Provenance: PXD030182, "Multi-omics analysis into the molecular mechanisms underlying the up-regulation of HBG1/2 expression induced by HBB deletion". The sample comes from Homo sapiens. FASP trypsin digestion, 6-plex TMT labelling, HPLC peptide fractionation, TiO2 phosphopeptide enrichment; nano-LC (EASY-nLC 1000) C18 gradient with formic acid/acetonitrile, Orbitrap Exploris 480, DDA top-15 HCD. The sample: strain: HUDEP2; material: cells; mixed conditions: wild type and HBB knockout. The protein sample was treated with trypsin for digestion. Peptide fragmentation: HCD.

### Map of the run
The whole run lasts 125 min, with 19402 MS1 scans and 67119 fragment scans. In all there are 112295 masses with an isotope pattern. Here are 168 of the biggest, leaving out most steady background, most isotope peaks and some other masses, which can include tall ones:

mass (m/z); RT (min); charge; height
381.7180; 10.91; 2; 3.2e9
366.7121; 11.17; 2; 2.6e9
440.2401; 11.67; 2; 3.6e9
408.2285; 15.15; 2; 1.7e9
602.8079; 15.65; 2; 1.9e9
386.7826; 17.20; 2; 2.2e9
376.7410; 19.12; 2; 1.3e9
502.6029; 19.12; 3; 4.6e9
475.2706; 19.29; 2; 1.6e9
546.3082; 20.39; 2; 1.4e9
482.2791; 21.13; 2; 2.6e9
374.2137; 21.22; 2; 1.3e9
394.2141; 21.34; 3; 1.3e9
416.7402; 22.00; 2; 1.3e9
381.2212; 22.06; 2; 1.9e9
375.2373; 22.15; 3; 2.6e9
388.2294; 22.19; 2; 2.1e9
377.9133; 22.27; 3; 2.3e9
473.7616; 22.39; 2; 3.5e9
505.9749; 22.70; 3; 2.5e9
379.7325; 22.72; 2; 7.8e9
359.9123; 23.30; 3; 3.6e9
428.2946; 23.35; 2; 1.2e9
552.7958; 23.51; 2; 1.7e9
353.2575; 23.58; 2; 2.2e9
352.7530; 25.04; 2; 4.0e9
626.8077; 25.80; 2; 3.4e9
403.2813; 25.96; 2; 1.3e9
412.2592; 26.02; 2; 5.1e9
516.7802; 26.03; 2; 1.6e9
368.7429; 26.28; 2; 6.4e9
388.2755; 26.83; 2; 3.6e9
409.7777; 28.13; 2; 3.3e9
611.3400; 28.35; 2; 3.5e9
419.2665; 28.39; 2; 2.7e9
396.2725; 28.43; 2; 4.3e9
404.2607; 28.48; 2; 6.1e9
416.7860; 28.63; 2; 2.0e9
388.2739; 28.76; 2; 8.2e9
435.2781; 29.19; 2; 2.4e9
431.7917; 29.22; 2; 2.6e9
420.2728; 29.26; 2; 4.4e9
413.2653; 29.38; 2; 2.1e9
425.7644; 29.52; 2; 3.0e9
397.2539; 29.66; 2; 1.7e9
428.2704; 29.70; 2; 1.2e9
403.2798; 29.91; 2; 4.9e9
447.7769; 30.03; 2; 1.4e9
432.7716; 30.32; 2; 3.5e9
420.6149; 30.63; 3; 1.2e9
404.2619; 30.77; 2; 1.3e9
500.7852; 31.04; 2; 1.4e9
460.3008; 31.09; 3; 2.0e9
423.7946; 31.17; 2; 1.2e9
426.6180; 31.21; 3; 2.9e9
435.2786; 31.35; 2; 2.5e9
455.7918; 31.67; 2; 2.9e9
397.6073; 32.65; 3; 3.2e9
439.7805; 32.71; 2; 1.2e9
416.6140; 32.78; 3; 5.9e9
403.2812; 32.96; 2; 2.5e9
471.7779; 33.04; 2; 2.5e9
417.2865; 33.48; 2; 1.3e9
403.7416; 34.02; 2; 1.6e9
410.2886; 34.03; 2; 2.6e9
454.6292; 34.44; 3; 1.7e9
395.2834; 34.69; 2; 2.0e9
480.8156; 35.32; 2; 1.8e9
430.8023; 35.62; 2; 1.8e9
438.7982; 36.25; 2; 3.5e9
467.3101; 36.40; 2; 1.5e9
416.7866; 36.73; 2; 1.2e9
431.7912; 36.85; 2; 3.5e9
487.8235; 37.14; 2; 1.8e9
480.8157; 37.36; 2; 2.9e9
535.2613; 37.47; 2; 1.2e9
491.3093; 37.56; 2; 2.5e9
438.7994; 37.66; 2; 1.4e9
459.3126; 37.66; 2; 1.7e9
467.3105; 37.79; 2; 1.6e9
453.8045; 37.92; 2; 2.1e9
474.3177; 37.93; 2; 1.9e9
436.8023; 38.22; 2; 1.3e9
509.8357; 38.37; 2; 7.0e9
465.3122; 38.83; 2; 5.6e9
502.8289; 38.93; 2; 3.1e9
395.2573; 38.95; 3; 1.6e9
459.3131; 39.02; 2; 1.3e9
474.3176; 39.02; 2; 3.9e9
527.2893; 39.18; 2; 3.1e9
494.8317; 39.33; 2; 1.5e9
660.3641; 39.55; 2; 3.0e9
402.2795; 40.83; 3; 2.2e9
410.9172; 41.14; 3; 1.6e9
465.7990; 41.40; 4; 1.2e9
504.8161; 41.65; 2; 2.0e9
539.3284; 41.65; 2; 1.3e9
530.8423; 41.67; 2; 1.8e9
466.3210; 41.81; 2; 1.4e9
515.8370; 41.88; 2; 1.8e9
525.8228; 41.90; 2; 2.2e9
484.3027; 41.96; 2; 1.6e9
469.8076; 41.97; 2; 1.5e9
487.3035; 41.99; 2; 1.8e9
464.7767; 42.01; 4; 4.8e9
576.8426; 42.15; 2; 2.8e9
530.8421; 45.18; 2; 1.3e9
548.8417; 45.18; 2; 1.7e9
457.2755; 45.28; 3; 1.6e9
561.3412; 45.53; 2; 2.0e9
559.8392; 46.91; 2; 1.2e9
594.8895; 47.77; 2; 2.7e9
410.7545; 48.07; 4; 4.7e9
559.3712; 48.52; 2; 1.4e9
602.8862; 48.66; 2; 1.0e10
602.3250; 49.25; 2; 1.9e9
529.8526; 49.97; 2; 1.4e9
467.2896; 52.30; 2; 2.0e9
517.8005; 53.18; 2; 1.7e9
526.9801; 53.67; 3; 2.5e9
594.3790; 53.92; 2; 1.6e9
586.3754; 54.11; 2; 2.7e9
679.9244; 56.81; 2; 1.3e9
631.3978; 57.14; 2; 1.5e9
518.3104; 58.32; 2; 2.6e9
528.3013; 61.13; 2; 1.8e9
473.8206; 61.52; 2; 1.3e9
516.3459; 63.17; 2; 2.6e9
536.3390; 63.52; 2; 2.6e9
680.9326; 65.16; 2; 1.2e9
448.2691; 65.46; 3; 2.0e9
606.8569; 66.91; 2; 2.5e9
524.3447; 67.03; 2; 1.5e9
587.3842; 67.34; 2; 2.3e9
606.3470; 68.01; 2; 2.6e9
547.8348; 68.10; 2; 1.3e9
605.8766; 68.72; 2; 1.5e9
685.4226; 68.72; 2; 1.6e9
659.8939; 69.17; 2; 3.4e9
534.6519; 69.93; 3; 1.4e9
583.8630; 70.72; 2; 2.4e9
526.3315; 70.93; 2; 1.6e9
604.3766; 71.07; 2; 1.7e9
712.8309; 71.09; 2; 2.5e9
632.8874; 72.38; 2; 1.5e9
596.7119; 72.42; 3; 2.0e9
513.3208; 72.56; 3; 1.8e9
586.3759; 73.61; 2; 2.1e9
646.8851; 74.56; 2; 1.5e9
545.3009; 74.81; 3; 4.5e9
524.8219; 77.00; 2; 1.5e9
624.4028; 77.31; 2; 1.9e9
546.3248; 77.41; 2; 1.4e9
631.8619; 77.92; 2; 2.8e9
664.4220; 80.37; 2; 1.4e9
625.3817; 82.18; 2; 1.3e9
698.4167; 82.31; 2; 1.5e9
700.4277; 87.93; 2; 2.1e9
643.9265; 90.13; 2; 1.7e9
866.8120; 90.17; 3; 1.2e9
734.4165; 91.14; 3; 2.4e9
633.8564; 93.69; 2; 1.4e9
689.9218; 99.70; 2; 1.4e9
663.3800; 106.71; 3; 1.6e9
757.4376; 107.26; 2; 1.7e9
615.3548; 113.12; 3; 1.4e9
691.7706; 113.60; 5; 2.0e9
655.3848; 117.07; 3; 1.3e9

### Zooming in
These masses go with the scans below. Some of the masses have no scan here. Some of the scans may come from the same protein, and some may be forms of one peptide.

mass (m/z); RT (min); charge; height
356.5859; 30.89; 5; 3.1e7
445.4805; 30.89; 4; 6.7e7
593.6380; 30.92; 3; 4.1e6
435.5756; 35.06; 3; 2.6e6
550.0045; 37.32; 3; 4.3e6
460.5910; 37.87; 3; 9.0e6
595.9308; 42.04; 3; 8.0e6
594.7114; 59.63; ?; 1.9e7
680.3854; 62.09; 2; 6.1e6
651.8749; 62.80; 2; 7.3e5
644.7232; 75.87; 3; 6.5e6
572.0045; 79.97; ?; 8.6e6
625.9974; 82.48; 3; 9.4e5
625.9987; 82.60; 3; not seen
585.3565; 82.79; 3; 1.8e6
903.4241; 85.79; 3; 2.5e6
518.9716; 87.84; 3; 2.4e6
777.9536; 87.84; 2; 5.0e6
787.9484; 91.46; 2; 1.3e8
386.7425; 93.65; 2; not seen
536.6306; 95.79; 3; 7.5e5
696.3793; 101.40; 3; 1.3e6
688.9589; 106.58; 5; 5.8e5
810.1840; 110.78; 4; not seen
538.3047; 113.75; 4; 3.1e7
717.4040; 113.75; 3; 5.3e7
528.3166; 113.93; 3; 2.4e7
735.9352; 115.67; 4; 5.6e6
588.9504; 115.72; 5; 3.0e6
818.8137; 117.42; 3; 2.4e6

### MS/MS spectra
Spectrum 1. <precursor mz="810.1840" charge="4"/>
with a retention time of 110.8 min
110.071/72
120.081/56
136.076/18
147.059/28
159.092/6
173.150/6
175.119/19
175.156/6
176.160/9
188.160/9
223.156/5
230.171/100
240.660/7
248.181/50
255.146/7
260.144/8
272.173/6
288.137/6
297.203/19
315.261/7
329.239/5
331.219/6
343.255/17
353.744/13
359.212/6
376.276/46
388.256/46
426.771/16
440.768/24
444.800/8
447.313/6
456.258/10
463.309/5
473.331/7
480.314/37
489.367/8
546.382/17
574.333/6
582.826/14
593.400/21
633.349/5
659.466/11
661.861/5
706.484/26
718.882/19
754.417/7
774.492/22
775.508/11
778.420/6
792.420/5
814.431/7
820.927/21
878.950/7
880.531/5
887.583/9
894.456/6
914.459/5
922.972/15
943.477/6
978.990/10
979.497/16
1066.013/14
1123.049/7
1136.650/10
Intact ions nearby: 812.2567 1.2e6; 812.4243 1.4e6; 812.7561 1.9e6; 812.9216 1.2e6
Peak assignments: 110.071 [imm H], 175.119 [y1], 230.171 [whole tag], 240.660 [b2 2+], 255.146 [y2-NH3], 272.173 [y2], 297.203 [b3 2+], 315.261 [a1], 343.255 [b1], 353.744 [b4 2+], 440.768 [b5 2+], 456.258 [y4], 480.314 [b2], 593.400 [b3], 706.484 [b4], 754.417 [y7], 814.431 [y12 2+], 878.950 [y13 2+], 880.531 [b5], 943.477 [y14 2+], 978.990 [y15 2+], 979.497 [y15 2+ M+1], 1066.013 [y16 2+]
Possible sequences:
1. [+229.1629]-LHLLC[+71.0371]LLC[+71.0371]AEEEEEEK[+229.1629]GQLPSPR with an M+1 precursor	0.90
Protein: AP-5 complex subunit beta-1 (AP5B1, Q2VPB7)

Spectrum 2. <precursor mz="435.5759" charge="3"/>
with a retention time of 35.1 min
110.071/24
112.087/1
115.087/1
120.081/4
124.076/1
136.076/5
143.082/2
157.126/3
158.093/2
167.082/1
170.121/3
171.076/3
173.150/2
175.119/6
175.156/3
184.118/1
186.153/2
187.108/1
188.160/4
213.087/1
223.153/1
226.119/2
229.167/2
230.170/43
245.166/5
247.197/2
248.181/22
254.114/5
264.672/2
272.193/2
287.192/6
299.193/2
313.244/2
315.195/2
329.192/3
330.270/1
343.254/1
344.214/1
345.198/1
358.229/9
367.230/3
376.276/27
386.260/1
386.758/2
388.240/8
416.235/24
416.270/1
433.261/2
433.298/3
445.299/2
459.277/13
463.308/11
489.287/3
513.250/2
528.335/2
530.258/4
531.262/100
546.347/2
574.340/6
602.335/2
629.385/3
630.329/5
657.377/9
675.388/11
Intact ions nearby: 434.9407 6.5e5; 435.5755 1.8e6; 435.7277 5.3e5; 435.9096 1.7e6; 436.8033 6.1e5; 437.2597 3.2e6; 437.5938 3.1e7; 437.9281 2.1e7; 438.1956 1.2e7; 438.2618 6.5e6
Peak assignments: 143.082 [int. T(-h2o)S-CO], 171.076 [int. T(-h2o)S], 213.087 [int. ET(-h2o)], 223.153 [y2-H2O 2+], 230.170 [whole tag], 264.672 [y3-H2O 2+], 287.192 [b1], 329.192 [y4-H2O 2+], 376.276 [y1], 388.240 [a2], 416.235 [b2], 445.299 [y2-H2O], 463.308 [y2], 513.250 [b3-H2O], 528.335 [y3-H2O], 531.262 [b3], 546.347 [y3], 602.335 [a4], 630.329 [b4], 657.377 [y4-H2O], 675.388 [y4]
Possible sequences:
1. (tmt)-GEDVET(-h2o)SK(tmt)	0.80
2. (tmt)-GEDVETS(-h2o)K(tmt)	0.05
The fragments leave the site open.
Protein: Endothelial differentiation-related factor 1 (EDF1, O60869)

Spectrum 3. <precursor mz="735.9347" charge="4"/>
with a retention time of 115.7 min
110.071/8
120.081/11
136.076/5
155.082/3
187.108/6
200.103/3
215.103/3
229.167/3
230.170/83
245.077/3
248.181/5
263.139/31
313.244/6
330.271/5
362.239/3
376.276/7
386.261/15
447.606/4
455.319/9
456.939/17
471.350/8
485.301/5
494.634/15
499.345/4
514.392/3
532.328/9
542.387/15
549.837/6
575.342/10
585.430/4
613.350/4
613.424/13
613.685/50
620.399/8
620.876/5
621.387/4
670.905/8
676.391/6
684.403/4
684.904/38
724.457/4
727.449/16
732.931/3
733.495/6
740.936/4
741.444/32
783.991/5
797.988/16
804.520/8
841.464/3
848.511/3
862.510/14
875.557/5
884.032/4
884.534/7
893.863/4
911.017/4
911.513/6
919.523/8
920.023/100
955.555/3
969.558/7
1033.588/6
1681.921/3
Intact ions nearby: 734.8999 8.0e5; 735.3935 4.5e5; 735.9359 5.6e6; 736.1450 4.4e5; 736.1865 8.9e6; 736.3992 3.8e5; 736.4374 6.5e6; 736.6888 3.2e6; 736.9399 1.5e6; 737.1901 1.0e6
Peak assignments: 120.081 [imm F], 187.108 [int. DV-CO], 200.103 [int. AQ], 215.103 [int. DV], 230.170 [whole tag], 245.077 [int. ED], 263.139 [y2], 455.319 [int. K(tmt)P], 456.939 [b8 3+], 471.350 [int. LK(tmt)], 494.634 [b9 3+], 532.328 [b10 3+], 542.387 [int. ALK(tmt)], 549.837 [b5 2+], 575.342 [b11 3+], 613.424 [int. AALK(tmt)], 613.685 [b12 3+], 620.399 [y3], 620.876 [b7 2+], 676.391 [b8-NH3 2+], 684.904 [b8 2+], 732.931 [b9-NH3 2+], 741.444 [b9 2+], 797.988 [b10 2+], 804.520 [y5], 862.510 [b11 2+], 875.557 [y6], 911.017 [b12-H2O 2+], 911.513 [b12-NH3 2+], 920.023 [b12 2+], 969.558 [b13 2+], 1033.588 [b14 2+]
Possible sequences:
1. (tmt)-EK(tmt)RPEAAQLLEDVQAALK(tmt)PF	0.99
Protein: Cysteine--tRNA ligase, cytoplasmic (CARS1, P49589)

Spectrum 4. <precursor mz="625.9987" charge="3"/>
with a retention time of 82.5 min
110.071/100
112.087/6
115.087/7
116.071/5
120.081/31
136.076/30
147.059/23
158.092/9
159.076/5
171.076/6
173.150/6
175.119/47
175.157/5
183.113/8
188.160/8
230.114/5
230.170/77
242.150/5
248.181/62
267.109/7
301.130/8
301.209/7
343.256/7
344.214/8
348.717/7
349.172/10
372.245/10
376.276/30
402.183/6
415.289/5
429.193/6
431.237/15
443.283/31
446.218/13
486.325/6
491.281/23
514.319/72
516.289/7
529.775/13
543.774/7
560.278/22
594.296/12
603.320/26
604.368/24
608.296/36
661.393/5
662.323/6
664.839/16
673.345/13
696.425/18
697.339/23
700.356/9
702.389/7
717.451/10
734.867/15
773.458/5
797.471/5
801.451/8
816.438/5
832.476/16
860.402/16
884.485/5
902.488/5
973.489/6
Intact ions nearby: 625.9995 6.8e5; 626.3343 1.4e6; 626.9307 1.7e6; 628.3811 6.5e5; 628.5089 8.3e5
Peak assignments: 110.071 [imm H], 112.087 [imm R-NH3], 136.076 [imm Y], 158.092 [y1-NH3], 175.119 [y1], 230.170 [whole tag], 267.109 [int. HE], 301.130 [int. YH], 301.209 [b1], 349.172 [y6 2+], 372.245 [b2], 415.289 [a3], 431.237 [y4], 443.283 [b3], 486.325 [a4], 514.319 [b4], 560.278 [y5], 697.339 [y6], 773.458 [a6], 801.451 [b6], 860.402 [y7], 884.485 [b7-H2O], 973.489 [y8]
Possible sequences:
1. [+229.1629]-AAAALC[+71.0371]TLYHEAGQR with an M+1 precursor	0.90
Protein: TNFAIP3-interacting protein 2 (TNIP2, Q8NFZ5)

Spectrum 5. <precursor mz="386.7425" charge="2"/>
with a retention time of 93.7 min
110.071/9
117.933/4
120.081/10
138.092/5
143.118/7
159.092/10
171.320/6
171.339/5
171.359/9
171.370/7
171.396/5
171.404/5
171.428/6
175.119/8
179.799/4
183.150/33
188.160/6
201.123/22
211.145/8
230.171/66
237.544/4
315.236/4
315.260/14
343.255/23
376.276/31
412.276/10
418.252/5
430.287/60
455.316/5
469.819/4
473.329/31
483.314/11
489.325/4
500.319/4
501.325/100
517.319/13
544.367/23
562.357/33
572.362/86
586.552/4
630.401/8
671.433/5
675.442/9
Peak assignments: none
Possible sequences: no reliable match

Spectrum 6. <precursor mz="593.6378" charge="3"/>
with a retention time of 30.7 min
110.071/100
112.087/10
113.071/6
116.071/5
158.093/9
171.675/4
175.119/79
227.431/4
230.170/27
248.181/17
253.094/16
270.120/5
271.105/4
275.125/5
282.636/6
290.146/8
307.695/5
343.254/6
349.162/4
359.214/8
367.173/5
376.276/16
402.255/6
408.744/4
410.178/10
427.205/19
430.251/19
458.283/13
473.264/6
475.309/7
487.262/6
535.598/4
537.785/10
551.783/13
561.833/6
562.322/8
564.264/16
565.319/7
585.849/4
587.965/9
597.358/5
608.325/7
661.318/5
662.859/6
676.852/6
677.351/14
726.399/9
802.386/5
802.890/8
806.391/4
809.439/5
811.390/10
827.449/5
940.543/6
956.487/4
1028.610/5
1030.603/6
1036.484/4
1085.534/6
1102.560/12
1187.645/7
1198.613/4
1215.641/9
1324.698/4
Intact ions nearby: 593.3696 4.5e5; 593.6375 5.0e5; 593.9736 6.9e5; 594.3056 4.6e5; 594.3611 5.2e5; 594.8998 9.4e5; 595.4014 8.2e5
Peak assignments: 110.071 [imm H], 112.087 [imm R-NH3], 158.093 [y1-NH3], 175.119 [y1], 230.170 [whole tag], 253.094 [int. HD], 275.125 [int. HH], 282.636 [y4 2+], 290.146 [y2], 307.695 [b3 2+], 343.254 [b1], 410.178 [y3-NH3], 427.205 [y3], 458.283 [b2], 487.262 [b6 2+], 551.783 [b7 2+], 564.264 [y4], 587.965 [precursor-NH3 3+], 597.358 [b3-NH3], 608.325 [b8 2+], 661.318 [y10 2+], 676.852 [b9 2+], 677.351 [y5], 726.399 [b4-NH3], 802.890 [b11 2+], 806.391 [y6], 827.449 [b5-NH3], 956.487 [b6-NH3], 1036.484 [y8], 1085.534 [b7-NH3], 1102.560 [b7], 1187.645 [a8], 1198.613 [b8-NH3], 1215.641 [b8]
Possible sequences:
1. (tmt)-LDRETEELHHDR	0.99
Protein: Endothelial differentiation-related factor 1 (EDF1, O60869)

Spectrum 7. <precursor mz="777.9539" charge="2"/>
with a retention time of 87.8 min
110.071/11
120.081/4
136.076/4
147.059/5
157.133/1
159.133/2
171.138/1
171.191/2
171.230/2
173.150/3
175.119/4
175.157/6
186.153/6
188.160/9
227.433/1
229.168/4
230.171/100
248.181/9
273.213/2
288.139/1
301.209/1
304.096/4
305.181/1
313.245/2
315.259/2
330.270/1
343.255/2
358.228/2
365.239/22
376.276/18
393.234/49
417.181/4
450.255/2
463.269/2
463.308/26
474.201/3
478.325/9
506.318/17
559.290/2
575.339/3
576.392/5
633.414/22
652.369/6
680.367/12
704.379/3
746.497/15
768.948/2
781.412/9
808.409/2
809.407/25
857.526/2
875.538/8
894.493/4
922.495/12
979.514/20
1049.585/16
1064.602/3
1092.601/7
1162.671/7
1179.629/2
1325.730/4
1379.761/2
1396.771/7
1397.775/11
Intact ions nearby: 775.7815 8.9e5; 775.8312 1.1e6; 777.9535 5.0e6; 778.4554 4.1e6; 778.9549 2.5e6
Peak assignments: 136.076 [imm Y], 230.171 [whole tag], 288.139 [int. IC[+71.0371]], 304.096 [int. C[+71.0371]E], 365.239 [a1], 376.276 [y1], 393.234 [b1], 417.181 [int. IC[+71.0371]E], 463.308 [y2], 474.201 [int. C[+71.0371]ELG], 478.325 [a2], 506.318 [b2], 576.392 [y3], 633.414 [y4], 652.369 [a3], 680.367 [b3], 746.497 [y5], 768.948 [precursor-H2O 2+], 781.412 [a4], 809.407 [b4], 857.526 [y6-H2O], 875.538 [y6], 894.493 [a5], 922.495 [b5], 979.514 [b6], 1049.585 [y7], 1064.602 [a7], 1092.601 [b7], 1162.671 [y8], 1179.629 [b8]
Possible sequences:
1. [+229.1629]-YIC[+71.0371]ELGISK[+229.1629]	0.90
Protein: DNA-directed RNA polymerase III subunit RPC6 (POLR3F, Q9H1D9)

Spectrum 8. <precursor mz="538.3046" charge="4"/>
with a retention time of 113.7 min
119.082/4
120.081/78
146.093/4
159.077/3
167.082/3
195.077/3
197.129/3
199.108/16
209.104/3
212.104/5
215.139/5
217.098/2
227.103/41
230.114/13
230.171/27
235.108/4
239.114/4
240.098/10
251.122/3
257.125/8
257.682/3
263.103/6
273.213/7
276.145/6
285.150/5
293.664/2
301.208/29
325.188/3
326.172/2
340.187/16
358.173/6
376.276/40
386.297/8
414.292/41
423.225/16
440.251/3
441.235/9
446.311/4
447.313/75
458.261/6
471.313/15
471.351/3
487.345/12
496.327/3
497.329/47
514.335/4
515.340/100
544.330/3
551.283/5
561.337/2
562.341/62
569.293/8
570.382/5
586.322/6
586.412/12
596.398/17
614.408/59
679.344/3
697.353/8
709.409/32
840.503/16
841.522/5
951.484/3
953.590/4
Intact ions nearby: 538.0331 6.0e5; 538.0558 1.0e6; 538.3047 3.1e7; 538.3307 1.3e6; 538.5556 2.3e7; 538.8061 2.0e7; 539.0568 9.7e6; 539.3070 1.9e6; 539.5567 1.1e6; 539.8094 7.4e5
Peak assignments: 120.081 [imm F], 197.129 [int. VP], 199.108 [int. PE-CO], 212.104 [int. TQ-H2O], 215.139 [int. LT], 227.103 [int. PE], 230.114 [int. TQ], 230.171 [whole tag], 235.108 [int. FD-CO], 257.125 [int. QQ], 263.103 [int. FD], 273.213 [a1], 301.208 [b1], 326.172 [int. VPE], 340.187 [int. PEL], 358.173 [int. TQQ], 376.276 [y1], 386.297 [a2], 414.292 [b2], 441.235 [int. PELT], 447.313 [y2], 487.345 [a3], 497.329 [b3-H2O], 515.340 [b3], 544.330 [y3-H2O], 562.341 [y3], 569.293 [int. PELTQ], 586.412 [a4], 596.398 [b4-H2O], 614.408 [b4], 697.353 [int. PELTQQ], 709.409 [y4], 840.503 [b6], 951.484 [y6-NH3], 953.590 [b7]
Possible sequences:
1. (tmt)-ALTVPELTQQMFDAK(tmt)	0.99
Protein: Tubulin beta-4B chain (TUBB4B, P68371) (or a close relative)

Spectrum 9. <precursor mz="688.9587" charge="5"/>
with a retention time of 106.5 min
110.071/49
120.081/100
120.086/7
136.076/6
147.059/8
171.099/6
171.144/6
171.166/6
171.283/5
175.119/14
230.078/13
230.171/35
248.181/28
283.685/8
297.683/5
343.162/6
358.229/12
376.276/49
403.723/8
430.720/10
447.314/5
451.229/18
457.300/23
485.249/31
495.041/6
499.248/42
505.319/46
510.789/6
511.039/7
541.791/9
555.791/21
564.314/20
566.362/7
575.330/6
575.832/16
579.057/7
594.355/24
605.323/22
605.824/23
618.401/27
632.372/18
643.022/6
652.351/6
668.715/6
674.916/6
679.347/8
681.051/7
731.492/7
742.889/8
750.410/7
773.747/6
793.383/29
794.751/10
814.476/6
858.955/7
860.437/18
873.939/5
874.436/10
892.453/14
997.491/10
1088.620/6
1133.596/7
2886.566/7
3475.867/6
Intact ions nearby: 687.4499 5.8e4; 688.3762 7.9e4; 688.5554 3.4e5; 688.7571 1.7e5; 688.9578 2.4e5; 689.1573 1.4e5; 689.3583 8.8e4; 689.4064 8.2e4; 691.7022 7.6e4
Peak assignments: 110.071 [imm H], 120.081 [imm F], 230.078 [int. ND], 230.171 [whole tag], 343.162 [int. LND], 376.276 [y1], 430.720 [b5 2+], 499.248 [b6 2+], 505.319 [y2], 555.791 [b7 2+], 605.323 [b8 2+], 605.824 [b8 2+ M+1], 618.401 [y3], 731.492 [y4], 742.889 [b10 2+], 750.410 [y11-H2O 2+], 860.437 [b5], 873.939 [b12 2+], 874.436 [b12 2+ M+1], 997.491 [b6], 1088.620 [y7]
Possible sequences:
1. [+229.1629]-HMFTNHIVFQFDC[+71.0371]TNTLNDQLLEK[+229.1629] with an M+3 precursor	0.85
Protein: Coatomer subunit gamma-2 (COPG2, Q9UBF2)

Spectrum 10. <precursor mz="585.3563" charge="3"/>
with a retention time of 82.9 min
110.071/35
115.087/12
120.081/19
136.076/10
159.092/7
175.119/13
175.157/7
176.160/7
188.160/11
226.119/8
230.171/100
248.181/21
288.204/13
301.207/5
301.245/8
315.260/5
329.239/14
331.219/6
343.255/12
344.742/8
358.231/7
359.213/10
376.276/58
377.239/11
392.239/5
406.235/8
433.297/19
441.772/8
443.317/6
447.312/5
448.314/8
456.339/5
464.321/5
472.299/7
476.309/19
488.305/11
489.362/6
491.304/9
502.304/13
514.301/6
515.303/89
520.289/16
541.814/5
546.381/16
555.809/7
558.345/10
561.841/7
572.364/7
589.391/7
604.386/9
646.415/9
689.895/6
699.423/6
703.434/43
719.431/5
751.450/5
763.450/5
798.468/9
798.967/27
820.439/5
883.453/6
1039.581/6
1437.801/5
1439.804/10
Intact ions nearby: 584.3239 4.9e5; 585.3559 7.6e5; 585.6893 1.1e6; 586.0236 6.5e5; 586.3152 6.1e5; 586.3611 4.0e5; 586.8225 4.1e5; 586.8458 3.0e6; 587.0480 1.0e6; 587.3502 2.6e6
Peak assignments: 120.081 [imm F], 230.171 [whole tag], 331.219 [a1], 359.213 [b1], 376.276 [y1], 491.304 [y2], 502.304 [b4 2+], 604.386 [y3], 689.895 [b7 2+], 751.450 [y4]
Possible sequences:
1. [+229.1629]-EK[+229.1629]LC[+71.0371]FLDK[+229.1629]	0.90
Protein: Very-long-chain enoyl-CoA reductase (TECR, Q9NZ01)

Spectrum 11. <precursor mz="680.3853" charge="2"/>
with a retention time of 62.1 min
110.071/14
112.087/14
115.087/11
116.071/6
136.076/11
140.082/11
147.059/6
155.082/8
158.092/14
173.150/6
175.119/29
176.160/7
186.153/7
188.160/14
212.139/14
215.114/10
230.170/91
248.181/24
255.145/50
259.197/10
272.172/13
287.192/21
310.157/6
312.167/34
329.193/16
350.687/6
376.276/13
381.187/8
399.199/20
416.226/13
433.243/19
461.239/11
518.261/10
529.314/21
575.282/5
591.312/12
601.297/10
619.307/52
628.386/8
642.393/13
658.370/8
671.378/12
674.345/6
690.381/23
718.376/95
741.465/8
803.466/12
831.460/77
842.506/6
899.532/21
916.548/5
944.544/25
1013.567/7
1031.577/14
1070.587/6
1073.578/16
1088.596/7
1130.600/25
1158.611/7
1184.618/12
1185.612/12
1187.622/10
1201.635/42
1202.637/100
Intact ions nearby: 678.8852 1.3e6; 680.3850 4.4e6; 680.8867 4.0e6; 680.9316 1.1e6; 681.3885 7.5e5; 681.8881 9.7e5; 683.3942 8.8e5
Peak assignments: 112.087 [imm R-NH3], 155.082 [int. GP], 158.092 [y1-NH3], 175.119 [y1], 230.170 [whole tag], 255.145 [y2-NH3], 259.197 [a1], 272.172 [y2], 287.192 [b1], 312.167 [y3-NH3], 329.193 [y3], 399.199 [y4-NH3], 416.226 [y4], 433.243 [a2], 461.239 [b2], 518.261 [b3], 529.314 [y5], 591.312 [a4], 601.297 [b4-H2O], 619.307 [b4], 642.393 [y6], 671.378 [precursor-H2O 2+], 690.381 [a5], 718.376 [b5], 741.465 [y7], 803.466 [a6], 831.460 [b6], 842.506 [y8], 899.532 [y9], 916.548 [a7], 944.544 [b7], 1013.567 [b8-H2O], 1031.577 [b8], 1070.587 [b9-H2O], 1073.578 [y10], 1088.596 [b9]
Possible sequences:
1. [+229.1629]-GC[+71.0371]GTVLLSGPR	0.90
Protein: Large ribosomal subunit protein eL18 (RPL18, Q07020)

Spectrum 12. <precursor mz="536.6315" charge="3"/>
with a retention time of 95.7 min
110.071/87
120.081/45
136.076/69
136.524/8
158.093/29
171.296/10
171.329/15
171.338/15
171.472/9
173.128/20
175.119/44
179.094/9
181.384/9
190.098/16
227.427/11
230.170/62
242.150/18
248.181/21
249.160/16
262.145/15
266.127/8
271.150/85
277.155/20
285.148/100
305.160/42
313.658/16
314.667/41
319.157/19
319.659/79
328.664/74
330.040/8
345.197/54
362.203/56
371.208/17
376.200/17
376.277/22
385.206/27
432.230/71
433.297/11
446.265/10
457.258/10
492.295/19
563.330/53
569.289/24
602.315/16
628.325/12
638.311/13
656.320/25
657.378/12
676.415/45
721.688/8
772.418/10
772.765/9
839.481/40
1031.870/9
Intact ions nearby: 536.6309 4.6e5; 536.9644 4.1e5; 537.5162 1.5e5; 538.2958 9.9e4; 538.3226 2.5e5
Peak assignments: 110.071 [imm H], 120.081 [imm F], 136.076 [imm Y], 158.093 [y1-NH3], 175.119 [y1], 230.170 [whole tag], 242.150 [int. LAG], 249.160 [int. LY-CO], 277.155 [int. LY], 285.148 [b3 2+], 305.160 [y2-NH3], 319.659 [b4-H2O 2+], 328.664 [b4 2+], 345.197 [b1], 376.200 [b5-H2O 2+], 385.206 [b5 2+], 432.230 [b2], 492.295 [y4], 563.330 [y5], 569.289 [b3], 628.325 [a4], 638.311 [b4-H2O], 656.320 [b4], 676.415 [y6], 839.481 [y7]
Possible sequences:
1. (tmt)-N(deam)SHSLYLAGIFR	0.99
Protein: Coatomer subunit gamma-2 (COPG2, Q9UBF2)

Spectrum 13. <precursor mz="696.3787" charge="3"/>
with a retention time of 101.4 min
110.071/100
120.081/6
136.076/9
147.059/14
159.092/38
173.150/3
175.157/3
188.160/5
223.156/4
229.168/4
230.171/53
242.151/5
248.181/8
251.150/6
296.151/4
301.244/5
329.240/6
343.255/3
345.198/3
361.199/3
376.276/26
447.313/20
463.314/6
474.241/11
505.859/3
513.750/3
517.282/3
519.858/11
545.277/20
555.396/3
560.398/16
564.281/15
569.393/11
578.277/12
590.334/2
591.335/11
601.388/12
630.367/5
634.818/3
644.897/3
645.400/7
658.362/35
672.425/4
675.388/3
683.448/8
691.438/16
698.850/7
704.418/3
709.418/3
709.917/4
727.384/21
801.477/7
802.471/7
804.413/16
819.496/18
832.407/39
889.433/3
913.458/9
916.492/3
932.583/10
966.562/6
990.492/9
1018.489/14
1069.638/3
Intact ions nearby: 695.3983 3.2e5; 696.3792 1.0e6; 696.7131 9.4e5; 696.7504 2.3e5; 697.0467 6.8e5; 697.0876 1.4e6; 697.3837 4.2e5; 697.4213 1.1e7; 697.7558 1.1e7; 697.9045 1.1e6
Peak assignments: 110.071 [imm H], 159.092 [imm W], 223.156 [int. HL-CO], 230.171 [whole tag], 242.151 [int. LQ], 251.150 [int. HL], 345.198 [b1], 376.276 [y1], 447.313 [y2], 474.241 [b2], 517.282 [a3], 545.277 [b3], 560.398 [y3], 578.277 [b7 2+], 630.367 [a4], 634.818 [b8 2+], 658.362 [b4], 691.438 [y4], 698.850 [b9 2+], 802.471 [y5-NH3], 804.413 [a5], 819.496 [y5], 832.407 [b5], 932.583 [y6], 990.492 [a6], 1018.489 [b6], 1069.638 [y7]
Possible sequences:
1. [+229.1629]-DEALC[+71.0371]WHLQMLAK[+229.1629]	0.90
Protein: AP-5 complex subunit beta-1 (AP5B1, Q2VPB7)

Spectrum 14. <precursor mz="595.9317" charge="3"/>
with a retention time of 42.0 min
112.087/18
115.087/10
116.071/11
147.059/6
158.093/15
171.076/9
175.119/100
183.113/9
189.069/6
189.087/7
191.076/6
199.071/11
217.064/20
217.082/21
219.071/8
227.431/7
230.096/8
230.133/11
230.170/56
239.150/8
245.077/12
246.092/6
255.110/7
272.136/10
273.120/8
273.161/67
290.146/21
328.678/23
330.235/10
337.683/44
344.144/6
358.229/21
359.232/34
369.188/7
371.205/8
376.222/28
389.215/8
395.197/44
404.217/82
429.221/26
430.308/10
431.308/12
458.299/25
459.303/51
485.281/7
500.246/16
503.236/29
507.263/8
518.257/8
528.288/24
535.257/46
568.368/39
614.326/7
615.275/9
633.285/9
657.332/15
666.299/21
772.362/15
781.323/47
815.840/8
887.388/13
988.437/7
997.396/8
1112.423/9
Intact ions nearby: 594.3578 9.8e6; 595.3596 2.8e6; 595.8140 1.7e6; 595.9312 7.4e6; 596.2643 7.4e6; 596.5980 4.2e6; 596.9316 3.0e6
Peak assignments: 112.087 [imm R-NH3], 158.093 [y1-NH3], 175.119 [y1], 189.087 [int. DT-CO], 199.071 [int. DT-H2O], 217.082 [int. DT], 230.170 [whole tag], 245.077 [int. DE], 272.136 [y2-H2O], 273.120 [y2-NH3], 273.161 [y4 2+], 290.146 [y2], 328.678 [y5-H2O 2+], 337.683 [y5 2+], 344.144 [int. DEV], 371.205 [int. VRD], 376.222 [a1], 395.197 [y6 2+], 404.217 [b1], 429.221 [y3-NH3], 500.246 [int. DEVR], 503.236 [y8 2+], 507.263 [a2], 528.288 [y4-NH3], 535.257 [b2], 657.332 [y5-NH3], 666.299 [b3], 772.362 [y6-NH3], 781.323 [b4], 887.388 [y7-NH3], 988.437 [y8-NH3], 997.396 [b6], 1112.423 [b7]
Possible sequences:
1. [+229.1629]-C[+71.0371]MMDTDDEVRDR	0.90
Protein: Coatomer subunit gamma-2 (COPG2, Q9UBF2)

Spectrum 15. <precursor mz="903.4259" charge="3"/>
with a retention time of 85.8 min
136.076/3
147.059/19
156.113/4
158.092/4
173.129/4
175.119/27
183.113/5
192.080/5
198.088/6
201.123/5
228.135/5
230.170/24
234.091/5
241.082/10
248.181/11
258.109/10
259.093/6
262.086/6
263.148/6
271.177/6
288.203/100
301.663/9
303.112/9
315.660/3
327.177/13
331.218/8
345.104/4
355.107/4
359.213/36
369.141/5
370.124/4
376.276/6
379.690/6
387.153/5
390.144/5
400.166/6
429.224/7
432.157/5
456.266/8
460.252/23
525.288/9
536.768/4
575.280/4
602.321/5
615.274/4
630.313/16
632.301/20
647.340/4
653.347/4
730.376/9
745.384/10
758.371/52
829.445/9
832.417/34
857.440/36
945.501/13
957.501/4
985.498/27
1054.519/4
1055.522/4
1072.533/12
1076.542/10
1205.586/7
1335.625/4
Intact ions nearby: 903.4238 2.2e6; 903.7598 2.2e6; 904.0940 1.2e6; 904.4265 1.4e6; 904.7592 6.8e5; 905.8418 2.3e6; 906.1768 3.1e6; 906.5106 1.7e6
Peak assignments: 158.092 [y1-NH3], 173.129 [int. IS-CO], 175.119 [y1], 183.113 [int. IS-H2O], 201.123 [int. IS], 228.135 [int. QV], 230.170 [whole tag], 234.091 [int. SC[+71.0371]-CO], 241.082 [int. EE-H2O], 258.109 [int. QE], 259.093 [int. EE], 262.086 [int. SC[+71.0371]], 271.177 [y2-NH3], 288.203 [y2], 303.112 [int. C[+71.0371]Q], 331.218 [a1], 345.104 [int. GDGD], 359.213 [b1], 369.141 [int. QEE-H2O], 387.153 [int. QEE], 390.144 [int. QSC[+71.0371]], 400.166 [int. PC[+71.0371]Q], 432.157 [int. C[+71.0371]QE], 456.266 [b2], 460.252 [y4], 575.280 [y5], 602.321 [a3], 615.274 [y6-NH3], 630.313 [b3], 632.301 [y6], 730.376 [a4], 745.384 [y7], 758.371 [b4], 829.445 [a5], 832.417 [y8], 857.440 [b5], 945.501 [y9], 957.501 [a6], 985.498 [b6], 1054.519 [b7-H2O], 1055.522 [b7-H2O M+1], 1072.533 [b7], 1076.542 [y10], 1205.586 [y11]
Possible sequences:
1. [+229.1629]-EPC[+71.0371]QVQSC[+71.0371]QEEMISLGDGDIR	0.90
Protein: Condensin complex subunit 2 (NCAPH, Q15003)

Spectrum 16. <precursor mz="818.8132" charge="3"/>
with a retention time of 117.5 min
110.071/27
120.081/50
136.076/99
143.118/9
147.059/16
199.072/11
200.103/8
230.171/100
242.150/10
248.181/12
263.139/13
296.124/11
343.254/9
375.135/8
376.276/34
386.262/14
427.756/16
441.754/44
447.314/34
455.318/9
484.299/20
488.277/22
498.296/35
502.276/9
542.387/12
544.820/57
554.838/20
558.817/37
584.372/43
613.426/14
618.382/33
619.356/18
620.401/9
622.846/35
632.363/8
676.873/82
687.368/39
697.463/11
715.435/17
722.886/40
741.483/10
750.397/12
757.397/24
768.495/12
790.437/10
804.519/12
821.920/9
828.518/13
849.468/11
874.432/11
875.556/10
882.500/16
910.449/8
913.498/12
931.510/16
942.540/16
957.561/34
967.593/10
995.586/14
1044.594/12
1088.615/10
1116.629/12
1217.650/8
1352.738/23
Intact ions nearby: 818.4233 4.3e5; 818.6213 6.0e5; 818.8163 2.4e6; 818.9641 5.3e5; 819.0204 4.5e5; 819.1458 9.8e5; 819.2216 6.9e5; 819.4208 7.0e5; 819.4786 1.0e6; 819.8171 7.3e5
Relative to scan 3, this peptide measures about 486.29 Da lighter. Recurring here: that scan's y2, y3, y5 and y6. Moved by the same mass, divided by the ion's charge: scan 3's b8 2+ to 441.754 (b6 2+ here), b9 2+ to 498.296 (b7 2+ here), b10 2+ to 554.838 (b8 2+ here), b11 2+ to 619.356 (b9 2+ here), b12 2+ to 676.873 (b10 2+ here).
Peak assignments: 120.081 [imm F], 230.171 [whole tag], 263.139 [y2], 441.754 [b6 2+], 498.296 [b7 2+], 542.387 [int. ALK(tmt)], 554.838 [b8 2+], 584.372 [a3], 613.426 [int. AALK(tmt)], 619.356 [b9 2+], 620.401 [y3], 676.873 [b10 2+], 790.437 [b12 2+], 804.519 [y5], 875.556 [y6], 882.500 [b6], 967.593 [a7], 995.586 [b7], 1352.738 [b10]
Possible sequences:
1. (tmt)-RPEAAQLLEDVQAALK(tmt)PF	0.99
Protein: Cysteine--tRNA ligase, cytoplasmic (CARS1, P49589)

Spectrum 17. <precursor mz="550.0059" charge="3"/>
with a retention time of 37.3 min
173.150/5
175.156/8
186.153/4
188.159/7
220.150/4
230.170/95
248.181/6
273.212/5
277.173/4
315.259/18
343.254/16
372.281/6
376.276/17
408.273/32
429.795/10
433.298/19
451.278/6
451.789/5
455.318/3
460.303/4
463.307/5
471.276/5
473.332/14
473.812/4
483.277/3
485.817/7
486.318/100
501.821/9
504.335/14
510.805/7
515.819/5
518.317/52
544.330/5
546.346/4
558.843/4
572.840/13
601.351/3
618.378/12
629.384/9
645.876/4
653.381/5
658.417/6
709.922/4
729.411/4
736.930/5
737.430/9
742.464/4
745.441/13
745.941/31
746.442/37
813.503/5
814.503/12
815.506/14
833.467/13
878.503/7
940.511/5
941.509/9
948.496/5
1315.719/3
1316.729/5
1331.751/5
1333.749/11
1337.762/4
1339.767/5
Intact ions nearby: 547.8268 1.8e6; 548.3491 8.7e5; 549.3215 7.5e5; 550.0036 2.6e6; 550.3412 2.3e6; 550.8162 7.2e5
Peak assignments: 230.170 [whole tag], 315.259 [a1], 343.254 [b1], 376.276 [y1], 408.273 [b3 2+], 433.298 [y2], 451.789 [b4 2+], 504.335 [y3], 515.819 [b5 2+], 544.330 [precursor-NH3 3+], 572.840 [b6 2+], 601.351 [y4-NH3], 618.378 [y4], 653.381 [y8 2+], 729.411 [y5-NH3], 746.442 [y5], 833.467 [y6], 948.496 [y7]
Possible sequences:
1. (tmt)-IK(tmt)DSQNAGK(tmt)	0.99
Protein: DNA-directed RNA polymerase III subunit RPC6 (POLR3F, Q9H1D9)

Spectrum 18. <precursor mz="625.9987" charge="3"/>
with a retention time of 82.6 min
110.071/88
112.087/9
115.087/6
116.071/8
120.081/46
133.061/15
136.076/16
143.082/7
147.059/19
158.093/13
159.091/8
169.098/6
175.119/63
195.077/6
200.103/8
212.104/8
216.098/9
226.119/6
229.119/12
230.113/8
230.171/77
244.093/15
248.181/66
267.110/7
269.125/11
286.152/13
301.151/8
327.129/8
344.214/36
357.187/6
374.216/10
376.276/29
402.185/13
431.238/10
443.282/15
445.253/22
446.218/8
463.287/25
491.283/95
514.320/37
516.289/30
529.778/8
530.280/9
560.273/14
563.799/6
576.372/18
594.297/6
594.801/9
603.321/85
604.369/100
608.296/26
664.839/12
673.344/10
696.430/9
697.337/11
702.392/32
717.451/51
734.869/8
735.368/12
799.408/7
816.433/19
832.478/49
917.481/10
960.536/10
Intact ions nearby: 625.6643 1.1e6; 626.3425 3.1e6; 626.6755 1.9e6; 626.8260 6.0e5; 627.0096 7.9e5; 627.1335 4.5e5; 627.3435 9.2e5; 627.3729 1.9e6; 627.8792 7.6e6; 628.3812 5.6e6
Peak assignments: 110.071 [imm H], 112.087 [imm R-NH3], 136.076 [imm Y], 158.093 [y1-NH3], 175.119 [y1], 230.171 [whole tag], 286.152 [y2-NH3], 431.238 [y4], 443.282 [b3], 514.320 [b4], 560.273 [y5], 697.337 [y6]
Possible sequences:
1. [+229.1629]-AAAALC[+71.0371]TLYHEAGQR with an M+1 precursor	0.70
Protein: TNFAIP3-interacting protein 2 (TNIP2, Q8NFZ5), if the peptide is right

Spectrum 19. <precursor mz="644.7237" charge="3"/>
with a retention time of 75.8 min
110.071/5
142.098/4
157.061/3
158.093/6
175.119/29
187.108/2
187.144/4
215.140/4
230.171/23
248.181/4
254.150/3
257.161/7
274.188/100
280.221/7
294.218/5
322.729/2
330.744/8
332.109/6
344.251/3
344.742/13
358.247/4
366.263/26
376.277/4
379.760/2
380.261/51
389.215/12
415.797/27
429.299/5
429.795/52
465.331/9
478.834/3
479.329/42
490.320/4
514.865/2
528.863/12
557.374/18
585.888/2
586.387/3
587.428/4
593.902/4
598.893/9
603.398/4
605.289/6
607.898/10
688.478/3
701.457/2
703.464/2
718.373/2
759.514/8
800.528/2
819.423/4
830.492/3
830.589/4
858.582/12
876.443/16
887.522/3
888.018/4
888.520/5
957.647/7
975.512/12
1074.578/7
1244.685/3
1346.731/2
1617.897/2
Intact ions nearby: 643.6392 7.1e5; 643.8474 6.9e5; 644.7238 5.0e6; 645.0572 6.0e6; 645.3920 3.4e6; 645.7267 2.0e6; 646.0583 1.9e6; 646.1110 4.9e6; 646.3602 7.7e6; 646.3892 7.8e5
Peak assignments: 158.093 [y1-NH3], 175.119 [y1], 187.144 [int. TI-CO], 215.140 [int. TI], 230.171 [whole tag], 257.161 [y2-NH3], 274.188 [y2], 294.218 [b1 2+], 332.109 [int. TDD], 344.742 [b2 2+], 380.261 [b3 2+], 389.215 [y3], 429.795 [b4 2+], 479.329 [b5 2+], 528.863 [b6 2+], 557.374 [b7 2+], 587.428 [b1], 598.893 [b8-H2O 2+], 605.289 [y5], 607.898 [b8 2+], 688.478 [b2], 718.373 [y6], 759.514 [b3], 819.423 [y7], 830.589 [a4], 858.582 [b4], 876.443 [y8], 957.647 [b5], 975.512 [y9], 1074.578 [y10], 1244.685 [y12]
Possible sequences:
1. (tmt)-K(tmt)TAVVVGTITDDVR	0.99
Protein: Large ribosomal subunit protein eL18 (RPL18, Q07020)

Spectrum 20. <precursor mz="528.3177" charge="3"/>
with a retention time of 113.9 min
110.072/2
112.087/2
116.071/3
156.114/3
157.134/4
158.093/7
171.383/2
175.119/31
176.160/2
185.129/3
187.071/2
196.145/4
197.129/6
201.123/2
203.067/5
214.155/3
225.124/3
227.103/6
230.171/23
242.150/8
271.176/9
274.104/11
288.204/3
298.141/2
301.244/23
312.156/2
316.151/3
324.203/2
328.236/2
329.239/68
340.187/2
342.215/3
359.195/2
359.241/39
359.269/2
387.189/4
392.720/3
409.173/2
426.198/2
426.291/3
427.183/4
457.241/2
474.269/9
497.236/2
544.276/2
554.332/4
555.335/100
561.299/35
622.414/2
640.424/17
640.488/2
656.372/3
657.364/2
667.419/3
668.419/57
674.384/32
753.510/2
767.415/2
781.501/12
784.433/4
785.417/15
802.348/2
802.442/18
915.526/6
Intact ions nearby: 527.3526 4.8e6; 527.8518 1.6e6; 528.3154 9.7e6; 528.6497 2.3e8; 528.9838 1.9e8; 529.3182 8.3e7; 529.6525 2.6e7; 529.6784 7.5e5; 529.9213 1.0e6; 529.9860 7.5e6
Peak assignments: 112.087 [imm R-NH3], 157.134 [int. AL-CO], 158.093 [y1-NH3], 175.119 [y1], 185.129 [int. AL], 187.071 [int. DA], 201.123 [int. LS], 203.067 [int. SD], 214.155 [int. LQ-CO], 227.103 [int. PE], 230.171 [whole tag], 242.150 [int. LQ], 271.176 [y2-NH3], 274.104 [int. SDA], 288.204 [y2], 298.141 [int. LSD-H2O], 301.244 [a1], 316.151 [int. LSD], 329.239 [b1], 340.187 [int. PEI], 342.215 [y3-NH3], 359.241 [y3], 387.189 [int. LSDA], 392.720 [y7-H2O 2+], 426.291 [b2], 457.241 [y4-NH3], 474.269 [y4], 544.276 [y5-NH3], 555.335 [b3], 561.299 [y5], 640.424 [a4], 656.372 [y6-H2O], 657.364 [y6-NH3], 668.419 [b4], 674.384 [y6], 753.510 [a5], 781.501 [b5], 784.433 [y7-H2O], 785.417 [y7-NH3], 802.442 [y7], 915.526 [y8]
Possible sequences:
1. (tmt)-VPEILQLSDALR	0.99
Protein: Cysteine--tRNA ligase, cytoplasmic (CARS1, P49589)

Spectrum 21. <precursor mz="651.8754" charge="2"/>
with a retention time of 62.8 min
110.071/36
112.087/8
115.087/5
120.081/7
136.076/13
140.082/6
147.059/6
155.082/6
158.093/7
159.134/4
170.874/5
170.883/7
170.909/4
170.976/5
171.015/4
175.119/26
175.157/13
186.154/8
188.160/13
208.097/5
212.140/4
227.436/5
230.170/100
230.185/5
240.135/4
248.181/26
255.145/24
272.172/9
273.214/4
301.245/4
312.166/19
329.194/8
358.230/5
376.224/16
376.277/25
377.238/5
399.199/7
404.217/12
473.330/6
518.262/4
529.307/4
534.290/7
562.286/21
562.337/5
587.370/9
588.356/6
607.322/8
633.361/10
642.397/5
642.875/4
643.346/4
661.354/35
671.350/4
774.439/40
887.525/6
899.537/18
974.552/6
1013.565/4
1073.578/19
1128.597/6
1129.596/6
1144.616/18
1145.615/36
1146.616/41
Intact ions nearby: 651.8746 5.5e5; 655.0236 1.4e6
Compared with scan 11, this peptide measures about 57.02 Da lighter. Recurring here: that scan's y1, y2, y3, y5, y6 and y9. Shifted by that mass: that scan's b2 to 404.217 (b1 here), b4 to 562.286 (b3 here), b5 to 661.354 (b4 here), b6 to 774.439 (b5 here), b7 to 887.525 (b6 here).
Peak assignments: 112.087 [imm R-NH3], 158.093 [y1-NH3], 175.119 [y1], 230.170 [whole tag], 255.145 [y2-NH3], 272.172 [y2], 312.166 [y3-NH3], 329.194 [y3], 376.224 [a1], 399.199 [y4-NH3], 404.217 [b1], 529.307 [y5], 534.290 [a3], 562.286 [b3], 633.361 [a4], 642.397 [y6], 642.875 [precursor-H2O 2+], 643.346 [b4-H2O], 661.354 [b4], 774.439 [b5], 887.525 [b6], 899.537 [y9], 974.552 [b7], 1013.565 [b8-H2O]
Possible sequences:
1. [+229.1629]-C[+71.0371]GTVLLSGPR	0.90
Protein: Large ribosomal subunit protein eL18 (RPL18, Q07020)

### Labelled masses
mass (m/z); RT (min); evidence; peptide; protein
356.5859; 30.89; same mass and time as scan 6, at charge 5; (tmt)-LDRETEELHHDR; EDF1
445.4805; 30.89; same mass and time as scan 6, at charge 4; (tmt)-LDRETEELHHDR; EDF1
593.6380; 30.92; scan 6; (tmt)-LDRETEELHHDR; EDF1
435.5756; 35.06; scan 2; (tmt)-GEDVET(-h2o)SK(tmt) (site uncertain); EDF1
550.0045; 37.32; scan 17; (tmt)-IK(tmt)DSQNAGK(tmt); POLR3F
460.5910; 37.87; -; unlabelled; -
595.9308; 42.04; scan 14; [+229.1629]-C[+71.0371]MMDTDDEVRDR; COPG2
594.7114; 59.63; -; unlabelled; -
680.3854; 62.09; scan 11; [+229.1629]-GC[+71.0371]GTVLLSGPR; RPL18
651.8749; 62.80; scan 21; [+229.1629]-C[+71.0371]GTVLLSGPR; RPL18
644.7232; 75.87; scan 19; (tmt)-K(tmt)TAVVVGTITDDVR; RPL18
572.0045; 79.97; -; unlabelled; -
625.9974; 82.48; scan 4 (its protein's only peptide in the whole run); [+229.1629]-AAAALC[+71.0371]TLYHEAGQR with an M+1 precursor; TNIP2 (rests on one peptide)
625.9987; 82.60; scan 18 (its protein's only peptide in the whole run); [+229.1629]-AAAALC[+71.0371]TLYHEAGQR with an M+1 precursor (uncertain); TNIP2, if the peptide is right (rests on one peptide)
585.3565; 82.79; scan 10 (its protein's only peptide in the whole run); [+229.1629]-EK[+229.1629]LC[+71.0371]FLDK[+229.1629]; TECR (rests on one peptide)
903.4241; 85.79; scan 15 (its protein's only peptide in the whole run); [+229.1629]-EPC[+71.0371]QVQSC[+71.0371]QEEMISLGDGDIR; NCAPH (rests on one peptide)
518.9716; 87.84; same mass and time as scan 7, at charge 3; [+229.1629]-YIC[+71.0371]ELGISK[+229.1629]; POLR3F
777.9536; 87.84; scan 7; [+229.1629]-YIC[+71.0371]ELGISK[+229.1629]; POLR3F
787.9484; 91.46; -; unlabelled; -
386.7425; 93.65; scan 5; unlabelled; -
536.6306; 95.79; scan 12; (tmt)-N(deam)SHSLYLAGIFR; COPG2
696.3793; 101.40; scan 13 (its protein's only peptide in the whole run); [+229.1629]-DEALC[+71.0371]WHLQMLAK[+229.1629]; AP5B1 (rests on one peptide)
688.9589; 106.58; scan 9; [+229.1629]-HMFTNHIVFQFDC[+71.0371]TNTLNDQLLEK[+229.1629] with an M+3 precursor; COPG2
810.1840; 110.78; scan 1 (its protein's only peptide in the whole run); [+229.1629]-LHLLC[+71.0371]LLC[+71.0371]AEEEEEEK[+229.1629]GQLPSPR with an M+1 precursor; AP5B1 (rests on one peptide)
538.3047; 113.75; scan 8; (tmt)-ALTVPELTQQMFDAK(tmt); TUBB4B (or a close relative)
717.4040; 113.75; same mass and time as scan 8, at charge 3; (tmt)-ALTVPELTQQMFDAK(tmt); TUBB4B (or a close relative)
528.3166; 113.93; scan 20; (tmt)-VPEILQLSDALR; CARS1
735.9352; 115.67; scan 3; (tmt)-EK(tmt)RPEAAQLLEDVQAALK(tmt)PF; CARS1
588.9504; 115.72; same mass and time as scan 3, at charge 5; (tmt)-EK(tmt)RPEAAQLLEDVQAALK(tmt)PF; CARS1
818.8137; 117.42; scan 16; (tmt)-RPEAAQLLEDVQAALK(tmt)PF; CARS1

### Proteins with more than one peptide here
- Scans 1 and 13: 2 peptides of AP-5 complex subunit beta-1 (AP5B1, Q2VPB7). These scans cover residues 416-438 and 534-546 of its 878 residues.
- Scans 2 and 6: 2 peptides of Endothelial differentiation-related factor 1 (EDF1, O60869). These scans cover residues 35-42 and 61-72 of its 148 residues.
- Scans 3, 16 and 20: 3 peptides of Cysteine--tRNA ligase, cytoplasmic (CARS1, P49589). These scans cover residues 117-136 and 607-618 of its 748 residues.
- Scans 7 and 17: 2 peptides of DNA-directed RNA polymerase III subunit RPC6 (POLR3F, Q9H1D9). These scans cover residues 76-84 and 219-227 of its 316 residues.
- Scans 9, 12 and 14: 3 peptides of Coatomer subunit gamma-2 (COPG2, Q9UBF2). These scans cover residues 516-527, 650-673 and 821-832 of its 871 residues.
- Scans 11, 19 and 21: 3 peptides of Large ribosomal subunit protein eL18 (RPL18, Q07020). These scans cover residues 78-91 and 133-143 of its 188 residues.